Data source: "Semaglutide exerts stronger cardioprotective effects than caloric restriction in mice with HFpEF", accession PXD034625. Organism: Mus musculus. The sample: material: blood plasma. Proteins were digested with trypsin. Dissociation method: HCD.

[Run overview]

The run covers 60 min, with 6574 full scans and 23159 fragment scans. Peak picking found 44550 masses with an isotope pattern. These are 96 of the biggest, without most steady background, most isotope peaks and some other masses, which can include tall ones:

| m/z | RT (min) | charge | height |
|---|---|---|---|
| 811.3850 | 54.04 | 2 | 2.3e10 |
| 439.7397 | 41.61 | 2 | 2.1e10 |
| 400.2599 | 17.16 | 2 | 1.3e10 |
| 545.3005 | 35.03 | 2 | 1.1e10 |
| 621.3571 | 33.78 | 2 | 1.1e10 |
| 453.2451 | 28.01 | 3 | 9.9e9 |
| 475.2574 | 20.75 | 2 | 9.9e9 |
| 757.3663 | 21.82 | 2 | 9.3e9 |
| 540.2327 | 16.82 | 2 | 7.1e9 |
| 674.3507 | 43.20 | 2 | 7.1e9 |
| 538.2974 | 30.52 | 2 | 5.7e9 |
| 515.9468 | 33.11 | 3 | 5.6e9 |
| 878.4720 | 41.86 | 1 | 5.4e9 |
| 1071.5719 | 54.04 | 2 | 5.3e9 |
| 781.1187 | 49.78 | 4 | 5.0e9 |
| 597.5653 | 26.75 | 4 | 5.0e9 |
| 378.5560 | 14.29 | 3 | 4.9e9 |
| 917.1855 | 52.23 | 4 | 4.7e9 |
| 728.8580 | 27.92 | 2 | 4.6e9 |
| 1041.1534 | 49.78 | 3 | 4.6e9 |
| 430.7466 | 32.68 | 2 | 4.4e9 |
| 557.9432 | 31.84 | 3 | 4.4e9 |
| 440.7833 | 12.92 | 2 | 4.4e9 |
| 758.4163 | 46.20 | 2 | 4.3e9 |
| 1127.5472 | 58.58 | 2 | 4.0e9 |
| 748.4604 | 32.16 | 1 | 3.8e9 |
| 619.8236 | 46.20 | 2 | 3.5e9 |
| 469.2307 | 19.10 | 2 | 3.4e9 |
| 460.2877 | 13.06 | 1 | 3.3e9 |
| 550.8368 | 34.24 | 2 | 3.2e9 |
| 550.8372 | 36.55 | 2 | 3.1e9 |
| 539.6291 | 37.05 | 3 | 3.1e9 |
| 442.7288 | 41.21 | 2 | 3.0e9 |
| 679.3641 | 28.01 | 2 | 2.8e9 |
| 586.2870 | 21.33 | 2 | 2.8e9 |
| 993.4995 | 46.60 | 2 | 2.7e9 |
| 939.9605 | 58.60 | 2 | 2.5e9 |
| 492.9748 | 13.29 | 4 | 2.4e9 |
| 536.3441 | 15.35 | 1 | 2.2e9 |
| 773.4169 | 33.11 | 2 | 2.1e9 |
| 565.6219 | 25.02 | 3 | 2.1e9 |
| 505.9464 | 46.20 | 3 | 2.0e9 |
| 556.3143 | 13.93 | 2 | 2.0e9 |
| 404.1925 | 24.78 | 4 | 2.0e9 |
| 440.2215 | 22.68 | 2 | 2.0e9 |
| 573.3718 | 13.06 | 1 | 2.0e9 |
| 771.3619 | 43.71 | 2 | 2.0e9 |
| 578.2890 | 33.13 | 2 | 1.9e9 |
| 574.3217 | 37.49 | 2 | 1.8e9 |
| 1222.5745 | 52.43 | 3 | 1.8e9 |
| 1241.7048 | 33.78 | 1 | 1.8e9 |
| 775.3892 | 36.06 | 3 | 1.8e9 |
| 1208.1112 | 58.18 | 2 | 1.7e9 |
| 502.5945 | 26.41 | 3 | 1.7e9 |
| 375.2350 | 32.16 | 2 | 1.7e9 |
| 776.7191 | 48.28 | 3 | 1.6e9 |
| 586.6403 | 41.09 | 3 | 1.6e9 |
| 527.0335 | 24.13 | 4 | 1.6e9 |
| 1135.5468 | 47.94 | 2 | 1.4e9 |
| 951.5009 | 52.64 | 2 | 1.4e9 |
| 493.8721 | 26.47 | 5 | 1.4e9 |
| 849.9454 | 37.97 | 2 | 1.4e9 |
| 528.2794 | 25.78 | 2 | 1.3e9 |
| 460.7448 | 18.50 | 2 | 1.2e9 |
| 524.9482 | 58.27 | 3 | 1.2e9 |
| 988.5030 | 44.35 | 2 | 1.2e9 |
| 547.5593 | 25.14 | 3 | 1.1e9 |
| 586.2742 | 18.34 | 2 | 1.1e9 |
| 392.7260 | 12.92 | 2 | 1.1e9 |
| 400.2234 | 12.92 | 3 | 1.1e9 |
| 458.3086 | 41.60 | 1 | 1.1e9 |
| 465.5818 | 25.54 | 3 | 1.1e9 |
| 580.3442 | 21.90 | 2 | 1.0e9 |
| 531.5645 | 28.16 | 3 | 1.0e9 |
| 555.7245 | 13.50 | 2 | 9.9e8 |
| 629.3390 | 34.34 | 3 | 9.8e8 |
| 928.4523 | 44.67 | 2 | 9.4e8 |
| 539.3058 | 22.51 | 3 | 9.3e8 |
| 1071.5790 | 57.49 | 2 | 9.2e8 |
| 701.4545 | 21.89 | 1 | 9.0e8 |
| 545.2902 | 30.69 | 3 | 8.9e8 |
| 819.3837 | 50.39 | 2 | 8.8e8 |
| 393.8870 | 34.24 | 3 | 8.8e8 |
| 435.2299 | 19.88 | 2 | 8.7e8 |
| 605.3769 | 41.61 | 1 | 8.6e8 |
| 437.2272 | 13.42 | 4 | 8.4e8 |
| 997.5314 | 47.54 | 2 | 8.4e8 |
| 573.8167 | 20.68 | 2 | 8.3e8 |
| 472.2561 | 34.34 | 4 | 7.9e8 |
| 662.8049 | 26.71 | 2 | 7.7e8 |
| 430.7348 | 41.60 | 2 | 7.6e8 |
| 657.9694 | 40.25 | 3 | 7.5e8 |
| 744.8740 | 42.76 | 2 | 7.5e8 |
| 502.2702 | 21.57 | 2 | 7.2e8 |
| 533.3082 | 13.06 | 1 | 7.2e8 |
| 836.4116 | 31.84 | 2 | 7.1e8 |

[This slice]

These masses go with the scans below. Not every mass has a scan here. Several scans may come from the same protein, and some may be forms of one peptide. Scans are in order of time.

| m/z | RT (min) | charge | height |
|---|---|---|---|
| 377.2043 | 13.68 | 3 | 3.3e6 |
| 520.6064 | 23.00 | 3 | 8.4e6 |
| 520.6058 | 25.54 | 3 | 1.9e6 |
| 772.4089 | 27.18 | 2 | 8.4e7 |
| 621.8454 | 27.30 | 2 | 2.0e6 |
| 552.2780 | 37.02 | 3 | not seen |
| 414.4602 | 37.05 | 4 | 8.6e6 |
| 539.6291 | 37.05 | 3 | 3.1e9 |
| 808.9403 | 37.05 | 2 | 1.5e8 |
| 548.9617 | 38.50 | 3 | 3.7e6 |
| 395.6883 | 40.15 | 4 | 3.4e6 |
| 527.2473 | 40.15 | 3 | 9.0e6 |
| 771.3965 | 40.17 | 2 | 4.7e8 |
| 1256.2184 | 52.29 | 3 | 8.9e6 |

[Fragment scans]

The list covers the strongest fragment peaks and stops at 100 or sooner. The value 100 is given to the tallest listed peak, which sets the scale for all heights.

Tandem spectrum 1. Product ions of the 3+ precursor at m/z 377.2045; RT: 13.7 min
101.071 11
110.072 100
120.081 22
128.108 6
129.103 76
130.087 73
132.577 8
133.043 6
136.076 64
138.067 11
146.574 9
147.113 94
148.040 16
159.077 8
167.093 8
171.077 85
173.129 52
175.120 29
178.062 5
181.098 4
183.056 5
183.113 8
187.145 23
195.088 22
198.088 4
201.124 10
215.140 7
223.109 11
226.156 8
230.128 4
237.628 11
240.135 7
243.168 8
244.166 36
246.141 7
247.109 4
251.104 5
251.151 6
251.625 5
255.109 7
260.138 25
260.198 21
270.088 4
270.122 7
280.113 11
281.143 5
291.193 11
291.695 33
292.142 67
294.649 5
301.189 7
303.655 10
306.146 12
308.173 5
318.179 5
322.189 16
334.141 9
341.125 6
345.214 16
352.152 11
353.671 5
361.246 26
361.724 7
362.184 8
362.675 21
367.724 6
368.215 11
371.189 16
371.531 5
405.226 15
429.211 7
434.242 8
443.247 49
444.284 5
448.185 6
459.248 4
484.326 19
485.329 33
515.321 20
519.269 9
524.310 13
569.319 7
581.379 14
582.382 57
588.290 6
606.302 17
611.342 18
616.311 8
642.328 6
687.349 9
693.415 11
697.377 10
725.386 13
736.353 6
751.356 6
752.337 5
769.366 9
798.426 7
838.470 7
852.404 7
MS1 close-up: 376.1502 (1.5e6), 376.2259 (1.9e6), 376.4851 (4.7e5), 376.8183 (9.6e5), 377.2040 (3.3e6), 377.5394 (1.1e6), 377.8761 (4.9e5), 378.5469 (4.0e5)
Annotated peaks: 147.113: y1 | 260.198: y2 | 361.246: y3 | 524.310: y4 | 611.342: y5 | 725.386: y6 | 838.470: y7 | 292.142: b3 | 146.574: b3++ | 405.226: b4 | 519.269: b5 | 260.138: b5++ | 606.302: b6 | 303.655: b6++ | 769.366: b7 | 129.103: y1-H2O | 130.087: y1-NH3 | 243.168: y2-NH3 | 251.625: b5-NH3++ | 588.290: b6-H2O | 294.649: b6-H2O++ | 751.356: b7-H2O | 752.337: b7-NH3 | 852.404: b8-H2O | 371.531: p-NH3+++ | 308.173: int GHL | 334.141: int SYT-H2O | 352.152: int SYT | 110.072: immonium H | 136.076: immonium Y
Possible sequences:
  PGHLNSYTIK: 99%
Protein: Fibronectin (Fn1, P11276)

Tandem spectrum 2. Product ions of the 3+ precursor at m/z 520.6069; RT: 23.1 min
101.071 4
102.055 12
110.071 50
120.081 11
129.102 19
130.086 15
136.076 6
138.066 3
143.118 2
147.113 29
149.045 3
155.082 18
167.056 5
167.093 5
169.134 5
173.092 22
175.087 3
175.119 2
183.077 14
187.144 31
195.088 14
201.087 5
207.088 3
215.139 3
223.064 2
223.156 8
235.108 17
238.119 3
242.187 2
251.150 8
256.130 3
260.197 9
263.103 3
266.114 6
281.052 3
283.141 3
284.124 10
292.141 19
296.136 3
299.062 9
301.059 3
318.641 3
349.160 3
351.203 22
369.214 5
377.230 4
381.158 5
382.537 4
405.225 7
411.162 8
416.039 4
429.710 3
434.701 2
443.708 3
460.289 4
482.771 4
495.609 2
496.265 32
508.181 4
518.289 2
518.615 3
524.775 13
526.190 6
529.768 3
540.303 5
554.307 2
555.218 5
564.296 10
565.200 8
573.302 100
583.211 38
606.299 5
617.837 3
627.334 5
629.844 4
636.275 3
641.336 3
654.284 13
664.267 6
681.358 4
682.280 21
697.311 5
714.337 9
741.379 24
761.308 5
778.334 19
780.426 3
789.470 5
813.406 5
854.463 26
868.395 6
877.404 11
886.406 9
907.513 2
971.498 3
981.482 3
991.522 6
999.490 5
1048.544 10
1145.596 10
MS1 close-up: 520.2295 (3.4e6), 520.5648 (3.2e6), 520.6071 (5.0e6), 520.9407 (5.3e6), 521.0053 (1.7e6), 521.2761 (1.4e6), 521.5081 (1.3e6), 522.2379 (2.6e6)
Annotated peaks: -
Possible sequences: unknown

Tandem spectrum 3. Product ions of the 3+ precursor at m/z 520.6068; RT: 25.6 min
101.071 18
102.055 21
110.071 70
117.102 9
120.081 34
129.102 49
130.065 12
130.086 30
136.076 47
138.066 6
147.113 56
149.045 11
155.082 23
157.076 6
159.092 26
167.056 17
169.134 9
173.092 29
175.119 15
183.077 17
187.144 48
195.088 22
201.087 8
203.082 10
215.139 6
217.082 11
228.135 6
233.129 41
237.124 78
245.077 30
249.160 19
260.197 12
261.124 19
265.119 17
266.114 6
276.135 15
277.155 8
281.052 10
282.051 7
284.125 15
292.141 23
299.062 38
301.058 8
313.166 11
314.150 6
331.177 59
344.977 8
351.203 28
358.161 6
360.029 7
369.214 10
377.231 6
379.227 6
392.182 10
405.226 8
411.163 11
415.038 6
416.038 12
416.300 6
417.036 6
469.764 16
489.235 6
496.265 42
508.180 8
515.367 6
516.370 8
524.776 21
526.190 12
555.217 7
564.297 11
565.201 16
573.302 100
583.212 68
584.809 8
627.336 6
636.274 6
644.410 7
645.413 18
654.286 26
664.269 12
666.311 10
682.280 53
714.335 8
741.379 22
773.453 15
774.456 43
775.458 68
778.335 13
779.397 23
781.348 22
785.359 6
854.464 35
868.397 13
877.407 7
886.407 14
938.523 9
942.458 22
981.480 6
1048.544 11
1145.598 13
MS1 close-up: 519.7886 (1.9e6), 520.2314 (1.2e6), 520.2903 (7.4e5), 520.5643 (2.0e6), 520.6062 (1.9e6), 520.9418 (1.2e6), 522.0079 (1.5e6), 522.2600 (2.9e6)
Annotated peaks: -
Possible sequences: unidentified

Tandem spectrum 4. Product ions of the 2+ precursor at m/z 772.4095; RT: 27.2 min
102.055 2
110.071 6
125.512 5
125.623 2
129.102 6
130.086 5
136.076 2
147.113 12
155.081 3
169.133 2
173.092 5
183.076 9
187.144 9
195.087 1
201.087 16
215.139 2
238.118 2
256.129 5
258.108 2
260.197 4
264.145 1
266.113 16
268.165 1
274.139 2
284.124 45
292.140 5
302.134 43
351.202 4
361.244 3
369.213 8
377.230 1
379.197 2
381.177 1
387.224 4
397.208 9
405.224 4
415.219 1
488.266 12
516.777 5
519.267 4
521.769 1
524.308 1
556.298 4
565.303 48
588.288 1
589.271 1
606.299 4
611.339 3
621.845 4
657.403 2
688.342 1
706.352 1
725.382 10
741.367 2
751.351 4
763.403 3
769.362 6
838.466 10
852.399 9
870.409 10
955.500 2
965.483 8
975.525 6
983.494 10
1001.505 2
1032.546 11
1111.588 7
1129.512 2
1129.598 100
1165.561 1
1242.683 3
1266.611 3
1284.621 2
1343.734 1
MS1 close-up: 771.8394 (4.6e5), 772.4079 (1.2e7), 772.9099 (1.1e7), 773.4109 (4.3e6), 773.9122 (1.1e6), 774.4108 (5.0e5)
Against scan 1, the neutral mass is about 414.21 Da heavier. The peaks in common include scan 1's y1, y2, y3, y4, y5, y6 and y7. Shifted by that mass: scan 1's b3 to 706.352 (b7 here).
Annotated peaks: 147.113: y1 | 260.197: y2 | 361.244: y3 | 524.308: y4 | 611.339: y5 | 725.382: y6 | 838.466: y7 | 975.525: y8 | 488.266: y8++ | 1032.546: y9 | 516.777: y9++ | 1129.598: y10 | 565.303: y10++ | 1242.683: y11 | 621.845: y11++ | 1343.734: y12 | 201.087: b2 | 302.134: b3 | 415.219: b4 | 706.352: b7 | 1284.621: b12 | 129.102: y1-H2O | 130.086: y1-NH3 | 1111.588: y10-H2O | 556.298: y10-H2O++ | 183.076: b2-H2O | 284.124: b3-H2O | 397.208: b4-H2O | 688.342: b7-H2O | 1165.561: b11-H2O | 1266.611: b12-H2O | 102.055: a1 | 173.092: a2 | 274.139: a3 | 387.224: a4 | 763.403: p-H2O++ | 155.081: int PG | 187.144: int TI-CO | 195.087: int GH | 215.139: int TI | 268.165: int IPG | 292.140: int PGH | 369.213: int TIPG | 405.224: int IPGH | 519.267: int PGHLN | 606.299: int PGHLNS | 110.071: immonium H | 136.076: immonium Y
Possible sequences:
  EATIPGHLNSYTIK: 99%
Protein: Fibronectin (Fn1, P11276)

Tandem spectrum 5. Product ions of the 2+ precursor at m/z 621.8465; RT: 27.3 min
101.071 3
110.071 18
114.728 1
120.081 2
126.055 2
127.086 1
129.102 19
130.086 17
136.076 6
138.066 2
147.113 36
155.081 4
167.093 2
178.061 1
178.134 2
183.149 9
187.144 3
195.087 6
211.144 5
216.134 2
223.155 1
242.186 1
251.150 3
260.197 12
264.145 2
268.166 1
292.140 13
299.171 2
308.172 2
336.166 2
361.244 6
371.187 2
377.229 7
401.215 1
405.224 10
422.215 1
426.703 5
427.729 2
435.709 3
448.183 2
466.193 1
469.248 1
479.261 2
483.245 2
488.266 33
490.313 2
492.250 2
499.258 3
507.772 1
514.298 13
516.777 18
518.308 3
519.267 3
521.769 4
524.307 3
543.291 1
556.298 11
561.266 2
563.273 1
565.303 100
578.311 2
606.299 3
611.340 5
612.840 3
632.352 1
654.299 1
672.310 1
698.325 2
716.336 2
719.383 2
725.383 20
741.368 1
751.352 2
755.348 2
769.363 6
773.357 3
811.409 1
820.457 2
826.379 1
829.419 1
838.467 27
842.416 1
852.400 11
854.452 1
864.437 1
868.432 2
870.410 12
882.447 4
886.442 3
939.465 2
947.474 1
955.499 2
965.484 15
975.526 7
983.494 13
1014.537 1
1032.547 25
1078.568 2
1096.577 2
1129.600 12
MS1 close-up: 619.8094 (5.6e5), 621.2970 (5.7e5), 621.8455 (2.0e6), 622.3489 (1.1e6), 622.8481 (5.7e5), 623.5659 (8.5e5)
Against scan 1, this peptide measures about 113.09 Da heavier. The peaks in common include scan 1's y1, y2, y3, y4, y5, y6 and y7. Shifted by that mass: scan 1's b3 to 405.224 (b4 here), b4 to 518.308 (b5 here), b5 to 632.352 (b6 here), b6 to 719.383 (b7 here), b7 to 882.447 (b8 here).
Annotated peaks: 147.113: y1 | 260.197: y2 | 361.244: y3 | 524.307: y4 | 611.340: y5 | 725.383: y6 | 838.467: y7 | 975.526: y8 | 488.266: y8++ | 1032.547: y9 | 516.777: y9++ | 1129.600: y10 | 565.303: y10++ | 211.144: b2 | 268.166: b3 | 405.224: b4 | 518.308: b5 | 632.352: b6 | 719.383: b7 | 882.447: b8 | 983.494: b9 | 492.250: b9++ | 1096.577: b10 | 129.102: y1-H2O | 130.086: y1-NH3 | 242.186: y2-H2O | 820.457: y7-H2O | 479.261: y8-H2O++ | 1014.537: y9-H2O | 507.772: y9-H2O++ | 556.298: y10-H2O++ | 864.437: b8-H2O | 965.484: b9-H2O | 483.245: b9-H2O++ | 1078.568: b10-H2O | 183.149: a2 | 377.229: a4 | 490.313: a5 | 854.452: a8 | 955.499: a9 | 612.840: p-H2O++ | 127.086: int PG-CO | 155.081: int PG | 167.093: int GH-CO | 195.087: int GH | 223.155: int HL-CO | 251.150: int HL | 292.140: int PGH | 308.172: int GHL | 422.215: int GHLN | 466.193: int NSYT | 519.267: int PGHLN | 606.299: int PGHLNS | 110.071: immonium H | 136.076: immonium Y
Possible sequences:
  IPGHLNSYTIK: 99%
Protein: Fibronectin (Fn1, P11276)

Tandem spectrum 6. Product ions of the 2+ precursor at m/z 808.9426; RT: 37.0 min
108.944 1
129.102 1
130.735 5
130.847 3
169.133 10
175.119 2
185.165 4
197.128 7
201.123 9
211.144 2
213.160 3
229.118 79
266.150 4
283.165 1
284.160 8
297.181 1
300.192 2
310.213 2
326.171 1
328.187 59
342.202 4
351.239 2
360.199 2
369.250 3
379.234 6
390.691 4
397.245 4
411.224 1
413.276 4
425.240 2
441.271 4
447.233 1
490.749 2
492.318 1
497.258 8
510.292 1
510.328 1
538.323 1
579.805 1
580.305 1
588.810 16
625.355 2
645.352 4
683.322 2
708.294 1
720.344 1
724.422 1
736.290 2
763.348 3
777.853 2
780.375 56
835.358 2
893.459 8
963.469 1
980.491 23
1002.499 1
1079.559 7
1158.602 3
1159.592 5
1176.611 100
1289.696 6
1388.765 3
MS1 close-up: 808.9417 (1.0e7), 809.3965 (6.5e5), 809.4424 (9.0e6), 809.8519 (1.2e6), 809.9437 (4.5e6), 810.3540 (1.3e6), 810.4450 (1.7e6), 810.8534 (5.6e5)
Annotated peaks: 175.119: y1 | 360.199: y3 | 497.258: y4 | 683.322: y6 | 780.375: y7 | 390.691: y7++ | 893.459: y8 | 447.233: y8++ | 980.491: y9 | 490.749: y9++ | 1079.559: y10 | 1176.611: y11 | 588.810: y11++ | 1289.696: y12 | 645.352: y12++ | 1388.765: y13 | 229.118: b2 | 328.187: b3 | 441.271: b4 | 538.323: b5 | 724.422: b7 | 763.348: y7-NH3 | 963.469: y9-NH3 | 1158.602: y11-H2O | 1159.592: y11-NH3 | 579.805: y11-H2O++ | 201.123: a2 | 300.192: a3 | 413.276: a4 | 510.328: a5 | 169.133: int PV-CO | 185.165: int VL-CO | 197.128: int PV | 211.144: int LP | 213.160: int VL | 266.150: int PVS-H2O | 284.160: int PVS | 310.213: int VLP | 342.202: int EVL | 397.245: int LPVS | 580.305: y11-H2O++ iso1
Possible sequences:
  VEVLPVSLPGEHGQR: 99%
Protein: Fibronectin (Fn1, P11276)

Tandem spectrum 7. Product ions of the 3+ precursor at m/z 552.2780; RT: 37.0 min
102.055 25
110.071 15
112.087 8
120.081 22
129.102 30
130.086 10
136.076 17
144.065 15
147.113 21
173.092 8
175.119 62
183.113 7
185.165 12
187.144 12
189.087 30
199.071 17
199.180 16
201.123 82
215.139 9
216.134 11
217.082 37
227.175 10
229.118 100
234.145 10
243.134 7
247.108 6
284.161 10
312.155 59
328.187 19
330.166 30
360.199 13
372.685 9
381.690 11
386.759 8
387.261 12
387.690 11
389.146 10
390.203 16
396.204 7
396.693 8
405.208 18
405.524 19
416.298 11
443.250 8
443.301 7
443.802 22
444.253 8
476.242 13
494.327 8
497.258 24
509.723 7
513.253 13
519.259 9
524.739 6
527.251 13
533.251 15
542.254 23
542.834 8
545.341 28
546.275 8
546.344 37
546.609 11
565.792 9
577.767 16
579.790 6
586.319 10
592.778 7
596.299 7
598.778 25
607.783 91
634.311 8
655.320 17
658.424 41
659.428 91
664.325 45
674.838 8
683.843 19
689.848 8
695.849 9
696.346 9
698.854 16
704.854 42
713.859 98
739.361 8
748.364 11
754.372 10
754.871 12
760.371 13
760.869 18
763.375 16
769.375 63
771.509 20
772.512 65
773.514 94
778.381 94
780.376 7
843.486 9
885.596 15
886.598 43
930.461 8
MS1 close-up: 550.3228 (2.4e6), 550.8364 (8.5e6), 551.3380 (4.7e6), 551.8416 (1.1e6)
Compared with scan 6, this peptide measures about 37.94 Da heavier. Recurring here: that scan's b2, b3, y1, y3 and y4. Shifted by that mass, divided by the ion's charge: scan 6's y9++ to 509.723, y11++ to 607.783, y12++ to 664.325.
Annotated peaks: 175.119: y1 | 360.199: y3 | 497.258: y4 | 509.723: y9++ | 607.783: y11++ | 664.325: y12++ | 713.859: y13++ | 476.242: y13+++ | 778.381: y14++ | 519.259: y14+++ | 229.118: b2 | 328.187: b3 | 598.778: y11-H2O++ | 655.320: y12-H2O++ | 704.854: y13-H2O++ | 769.375: y14-H2O++ | 201.123: a2 | 546.275: p-H2O+++ | 546.609: p-NH3+++ | 284.161: int PVS | 102.055: immonium E | 110.071: immonium H | 112.087: immonium R-NH3
Possible sequences:
  VEVLPVSLPGEHGQR + a calcium ion in place of two protons (+37.947 Da) (site open): 90%
Protein: Fibronectin (Fn1, P11276)

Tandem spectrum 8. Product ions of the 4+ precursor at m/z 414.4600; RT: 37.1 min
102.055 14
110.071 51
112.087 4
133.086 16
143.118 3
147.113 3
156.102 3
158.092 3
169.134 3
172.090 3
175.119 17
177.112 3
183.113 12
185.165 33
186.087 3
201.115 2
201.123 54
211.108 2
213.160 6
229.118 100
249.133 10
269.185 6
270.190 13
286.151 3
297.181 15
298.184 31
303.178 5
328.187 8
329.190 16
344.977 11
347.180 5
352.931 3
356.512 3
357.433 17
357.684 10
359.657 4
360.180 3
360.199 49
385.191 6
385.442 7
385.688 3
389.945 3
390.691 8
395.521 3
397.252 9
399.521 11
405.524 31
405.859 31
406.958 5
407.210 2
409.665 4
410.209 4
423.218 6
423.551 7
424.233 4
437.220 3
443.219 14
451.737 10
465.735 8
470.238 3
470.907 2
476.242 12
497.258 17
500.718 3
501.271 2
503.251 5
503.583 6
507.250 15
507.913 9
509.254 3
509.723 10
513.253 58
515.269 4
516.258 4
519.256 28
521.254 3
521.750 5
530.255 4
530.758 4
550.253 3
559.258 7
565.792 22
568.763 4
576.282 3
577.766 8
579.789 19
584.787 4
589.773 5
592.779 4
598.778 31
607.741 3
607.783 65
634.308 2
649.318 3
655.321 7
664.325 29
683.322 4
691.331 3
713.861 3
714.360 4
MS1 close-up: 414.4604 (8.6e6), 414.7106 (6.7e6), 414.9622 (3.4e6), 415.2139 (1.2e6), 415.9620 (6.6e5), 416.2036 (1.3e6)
The same neutral mass as scan 7, in a different charge state and at about the same time. Shared peaks include that scan's y3, y4, y9++, y11++, y12++, y13++, y13+++ and y14+++.
Annotated peaks: 175.119: y1 | 303.178: y2 | 360.199: y3 | 497.258: y4 | 249.133: y4++ | 409.665: y7++ | 509.723: y9++ | 559.258: y10++ | 607.783: y11++ | 405.524: y11+++ | 664.325: y12++ | 443.219: y12+++ | 713.861: y13++ | 476.242: y13+++ | 357.433: y13++++ | 519.256: y14+++ | 229.118: b2 | 328.187: b3 | 158.092: y1-NH3 | 286.151: y2-NH3 | 172.090: y3-NH3++ | 500.718: y9-H2O++ | 550.253: y10-H2O++ | 598.778: y11-H2O++ | 655.321: y12-H2O++ | 211.108: b2-H2O | 201.123: a2 | 410.209: p-NH3++++ | 185.165: int VL-CO | 186.087: int GQ | 213.160: int VL | 102.055: immonium E | 110.071: immonium H | 112.087: immonium R-NH3 | 357.684: y13++++ iso1 | 405.859: y11+++ iso1 | 714.360: y13++ iso1
Possible sequences:
  VEVLPVSLPGEHGQR + a calcium ion in place of two protons (+37.947 Da) (site open): 90%
Protein: Fibronectin (Fn1, P11276)

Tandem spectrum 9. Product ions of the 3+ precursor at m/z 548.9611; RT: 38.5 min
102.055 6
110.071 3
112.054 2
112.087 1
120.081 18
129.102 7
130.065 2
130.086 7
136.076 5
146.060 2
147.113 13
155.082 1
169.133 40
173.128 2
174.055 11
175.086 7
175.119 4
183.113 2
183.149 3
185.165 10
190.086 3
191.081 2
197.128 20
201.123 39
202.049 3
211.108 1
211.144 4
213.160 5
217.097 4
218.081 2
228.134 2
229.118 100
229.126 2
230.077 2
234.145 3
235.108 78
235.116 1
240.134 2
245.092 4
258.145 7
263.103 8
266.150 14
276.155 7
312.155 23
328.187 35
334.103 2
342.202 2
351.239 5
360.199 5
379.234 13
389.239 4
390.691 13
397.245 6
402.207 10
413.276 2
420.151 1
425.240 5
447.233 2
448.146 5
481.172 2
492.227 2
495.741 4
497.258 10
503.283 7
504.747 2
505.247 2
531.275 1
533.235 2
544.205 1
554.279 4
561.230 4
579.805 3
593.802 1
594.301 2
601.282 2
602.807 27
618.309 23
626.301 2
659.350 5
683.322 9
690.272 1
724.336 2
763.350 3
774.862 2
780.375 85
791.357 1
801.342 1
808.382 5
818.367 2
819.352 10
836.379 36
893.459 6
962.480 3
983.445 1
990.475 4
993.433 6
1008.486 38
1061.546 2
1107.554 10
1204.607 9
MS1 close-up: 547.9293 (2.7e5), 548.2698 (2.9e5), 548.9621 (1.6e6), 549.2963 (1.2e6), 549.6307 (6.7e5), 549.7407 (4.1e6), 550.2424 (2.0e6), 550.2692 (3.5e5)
Against scan 6, the neutral mass is about 27.99 Da heavier. The peaks in common include that scan's y1, y3, y4, y6, y7, y7++, y8 and y8++. Moved by the same mass, divided by the ion's charge: that scan's y9 to 1008.486, y9++ to 504.747, y10 to 1107.554, y11 to 1204.607, y11++ to 602.807.
Annotated peaks: 175.119: y1 | 360.199: y3 | 497.258: y4 | 626.301: y5 | 683.322: y6 | 780.375: y7 | 390.691: y7++ | 893.459: y8 | 447.233: y8++ | 1008.486: y9 | 504.747: y9++ | 1107.554: y10 | 554.279: y10++ | 1204.607: y11 | 602.807: y11++ | 659.350: y12++ | 229.118: b2 | 328.187: b3 | 763.350: y7-NH3 | 990.475: y9-H2O | 495.741: y9-H2O++ | 593.802: y11-H2O++ | 211.108: b2-H2O | 201.123: a2 | 155.082: int PG | 169.133: int PV-CO | 183.149: int LP-CO | 185.165: int VL-CO | 197.128: int PV | 211.144: int LP | 213.160: int VL | 312.155: int PVS[+27.9949] | 342.202: int EVL | 425.240: int LPVS[+27.9949] | 102.055: immonium E | 110.071: immonium H | 112.087: immonium R-NH3 | 505.247: y9++ iso1
Possible sequences:
  VEVLPVS[+27.9949]LPGEHGQR: 90%
Protein: Fibronectin (Fn1, P11276)

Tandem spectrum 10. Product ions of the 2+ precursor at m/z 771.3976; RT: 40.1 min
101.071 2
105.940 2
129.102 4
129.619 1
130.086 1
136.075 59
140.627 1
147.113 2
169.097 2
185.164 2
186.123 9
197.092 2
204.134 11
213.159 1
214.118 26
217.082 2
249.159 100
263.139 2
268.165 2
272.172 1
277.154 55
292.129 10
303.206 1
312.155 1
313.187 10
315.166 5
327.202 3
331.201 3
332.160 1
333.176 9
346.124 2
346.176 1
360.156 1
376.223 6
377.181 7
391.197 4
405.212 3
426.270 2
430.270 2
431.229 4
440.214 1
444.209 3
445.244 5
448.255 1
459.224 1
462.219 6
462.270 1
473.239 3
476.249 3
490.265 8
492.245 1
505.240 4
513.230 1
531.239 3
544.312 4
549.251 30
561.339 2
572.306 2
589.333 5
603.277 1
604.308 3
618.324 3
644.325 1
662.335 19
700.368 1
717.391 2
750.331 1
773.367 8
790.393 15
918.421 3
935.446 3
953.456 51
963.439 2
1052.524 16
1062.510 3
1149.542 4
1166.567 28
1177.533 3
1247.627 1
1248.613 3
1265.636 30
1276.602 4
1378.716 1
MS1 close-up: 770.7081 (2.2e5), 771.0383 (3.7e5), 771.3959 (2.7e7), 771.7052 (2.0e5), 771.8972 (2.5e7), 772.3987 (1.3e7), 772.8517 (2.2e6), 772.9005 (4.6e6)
Annotated peaks: 147.113: y1 | 204.134: y2 | 333.176: y3 | 462.219: y4 | 549.251: y5 | 662.335: y6 | 790.393: y7 | 953.456: y8 | 1052.524: y9 | 1166.567: y10 | 1265.636: y11 | 1378.716: y12 | 277.154: b2 | 376.223: b3 | 490.265: b4 | 589.333: b5 | 129.102: y1-H2O | 130.086: y1-NH3 | 186.123: y2-H2O | 315.166: y3-H2O | 444.209: y4-H2O | 531.239: y5-H2O | 644.325: y6-H2O | 773.367: y7-NH3 | 935.446: y8-H2O | 1149.542: y10-NH3 | 1247.627: y11-H2O | 1248.613: y11-NH3 | 473.239: b4-NH3 | 572.306: b5-NH3 | 249.159: a2 | 462.270: a4 | 561.339: a5 | 185.164: int IV-CO | 213.159: int IV | 214.118: int VN | 217.082: int SE | 263.139: int VY | 292.129: int YQ | 313.187: int VNV | 327.202: int IVN | 346.124: int SEE | 377.181: int NVY | 391.197: int VYQ | 405.212: int YQI | 426.270: int IVNV | 476.249: int VNVY | 492.245: int YQIS | 505.240: int NVYQ | 101.071: immonium Q | 136.075: immonium Y
Possible sequences:
  YIVNVYQISEEGK: 99%
Protein: Fibronectin (Fn1, P11276)

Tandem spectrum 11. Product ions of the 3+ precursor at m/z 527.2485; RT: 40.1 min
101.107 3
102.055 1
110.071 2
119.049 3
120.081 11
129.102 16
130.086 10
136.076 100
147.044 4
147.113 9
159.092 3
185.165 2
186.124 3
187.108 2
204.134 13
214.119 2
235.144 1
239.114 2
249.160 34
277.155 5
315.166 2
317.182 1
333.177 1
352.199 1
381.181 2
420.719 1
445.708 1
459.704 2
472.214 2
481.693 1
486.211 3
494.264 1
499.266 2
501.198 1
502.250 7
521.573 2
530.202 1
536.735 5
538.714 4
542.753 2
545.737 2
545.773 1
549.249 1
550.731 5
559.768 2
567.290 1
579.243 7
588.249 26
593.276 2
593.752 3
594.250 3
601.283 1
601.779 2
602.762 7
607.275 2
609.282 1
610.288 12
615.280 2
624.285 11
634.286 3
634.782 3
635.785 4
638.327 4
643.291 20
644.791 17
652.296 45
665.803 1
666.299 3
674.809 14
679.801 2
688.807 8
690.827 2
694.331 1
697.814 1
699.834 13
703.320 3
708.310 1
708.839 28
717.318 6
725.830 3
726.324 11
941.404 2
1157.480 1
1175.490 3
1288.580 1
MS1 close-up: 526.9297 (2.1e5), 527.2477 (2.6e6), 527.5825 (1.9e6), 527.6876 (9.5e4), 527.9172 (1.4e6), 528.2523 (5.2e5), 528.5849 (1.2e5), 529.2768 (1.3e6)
Compared with scan 10, the neutral mass is about 37.94 Da heavier. Shared peaks include scan 10's b2, y1, y2 and y3.
Annotated peaks: 147.113: y1 | 204.134: y2 | 333.177: y3 | 545.737: y9++ | 602.762: y10++ | 652.296: y11++ | 708.839: y12++ | 277.155: b2 | 129.102: y1-H2O | 130.086: y1-NH3 | 186.124: y2-H2O | 187.108: y2-NH3 | 315.166: y3-H2O | 536.735: y9-H2O++ | 593.752: y10-H2O++ | 594.250: y10-NH3++ | 643.291: y11-H2O++ | 699.834: y12-H2O++ | 249.160: a2 | 521.573: p-NH3+++ | 214.119: int VN | 101.107: immonium K | 102.055: immonium E | 136.076: immonium Y
Possible sequences:
  YIVNVYQISEEGK with a calcium ion in place of two protons (+37.947 Da) (unlocalised): 90%
Protein: Fibronectin (Fn1, P11276)

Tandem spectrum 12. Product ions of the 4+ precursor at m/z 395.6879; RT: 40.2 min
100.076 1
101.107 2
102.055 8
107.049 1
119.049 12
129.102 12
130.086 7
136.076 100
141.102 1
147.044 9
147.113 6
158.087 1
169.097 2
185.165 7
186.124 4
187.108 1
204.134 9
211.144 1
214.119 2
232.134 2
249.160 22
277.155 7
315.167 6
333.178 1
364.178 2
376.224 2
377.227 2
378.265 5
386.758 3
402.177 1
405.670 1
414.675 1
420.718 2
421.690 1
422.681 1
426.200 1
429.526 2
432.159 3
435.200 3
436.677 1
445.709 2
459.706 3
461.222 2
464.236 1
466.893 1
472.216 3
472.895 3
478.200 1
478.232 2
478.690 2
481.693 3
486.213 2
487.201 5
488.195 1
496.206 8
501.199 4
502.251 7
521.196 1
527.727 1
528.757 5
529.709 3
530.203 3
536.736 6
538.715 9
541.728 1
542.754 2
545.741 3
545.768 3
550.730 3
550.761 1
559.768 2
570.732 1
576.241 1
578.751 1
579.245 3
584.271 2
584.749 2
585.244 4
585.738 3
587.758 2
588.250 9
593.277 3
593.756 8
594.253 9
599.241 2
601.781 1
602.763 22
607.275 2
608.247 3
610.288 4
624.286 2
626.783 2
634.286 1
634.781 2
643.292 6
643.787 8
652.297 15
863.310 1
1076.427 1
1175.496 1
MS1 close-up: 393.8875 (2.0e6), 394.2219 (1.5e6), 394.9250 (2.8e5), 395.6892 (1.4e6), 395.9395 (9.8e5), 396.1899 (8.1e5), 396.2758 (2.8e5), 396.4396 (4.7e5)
Same neutral mass as scan 11, at another charge and at about the same time. Shared peaks include scan 11's b2, y1, y2, y3, y9++, y10++ and y11++.
Annotated peaks: 147.113: y1 | 204.134: y2 | 333.178: y3 | 414.675: y7++ | 496.206: y8++ | 545.741: y9++ | 602.763: y10++ | 652.297: y11++ | 277.155: b2 | 376.224: b3 | 129.102: y1-H2O | 130.086: y1-NH3 | 186.124: y2-H2O | 187.108: y2-NH3 | 315.167: y3-H2O | 158.087: y3-H2O++ | 405.670: y7-H2O++ | 487.201: y8-H2O++ | 536.736: y9-H2O++ | 593.756: y10-H2O++ | 594.253: y10-NH3++ | 643.292: y11-H2O++ | 643.787: y11-NH3++ | 249.160: a2 | 214.119: int VN | 101.107: immonium K | 102.055: immonium E | 136.076: immonium Y
Possible sequences:
  YIVNVYQISEEGK plus a calcium ion in place of two protons (+37.947 Da), site not determined: 90%
Protein: Fibronectin (Fn1, P11276)

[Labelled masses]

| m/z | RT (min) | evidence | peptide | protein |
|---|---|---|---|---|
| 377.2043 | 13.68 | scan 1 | PGHLNSYTIK | Fn1 |
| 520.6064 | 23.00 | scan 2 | unknown | - |
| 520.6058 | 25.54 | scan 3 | unknown | - |
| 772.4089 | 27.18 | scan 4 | EATIPGHLNSYTIK | Fn1 |
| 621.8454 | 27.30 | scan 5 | IPGHLNSYTIK | Fn1 |
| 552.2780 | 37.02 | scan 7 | VEVLPVSLPGEHGQR plus a calcium ion in place of two protons (+37.947 Da), site not determined | Fn1 |
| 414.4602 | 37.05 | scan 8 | VEVLPVSLPGEHGQR plus a calcium ion in place of two protons (+37.947 Da), site not determined | Fn1 |
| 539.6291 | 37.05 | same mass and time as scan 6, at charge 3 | VEVLPVSLPGEHGQR | Fn1 |
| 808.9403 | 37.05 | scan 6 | VEVLPVSLPGEHGQR | Fn1 |
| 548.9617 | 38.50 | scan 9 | VEVLPVS[+27.9949]LPGEHGQR | Fn1 |
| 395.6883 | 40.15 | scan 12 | YIVNVYQISEEGK and a calcium ion in place of two protons (+37.947 Da), position not fixed by the fragments | Fn1 |
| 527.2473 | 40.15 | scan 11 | YIVNVYQISEEGK + a calcium ion in place of two protons (+37.947 Da) (site open) | Fn1 |
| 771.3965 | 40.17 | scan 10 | YIVNVYQISEEGK | Fn1 |
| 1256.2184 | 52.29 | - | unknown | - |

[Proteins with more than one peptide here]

- Scans 1, 4, 5, 6, 7, 8, 9, 10, 11 and 12: 5 peptides of Fibronectin (Fn1, P11276). These scans cover residues 656-669, 785-797 and 938-952 of its 2477 residues.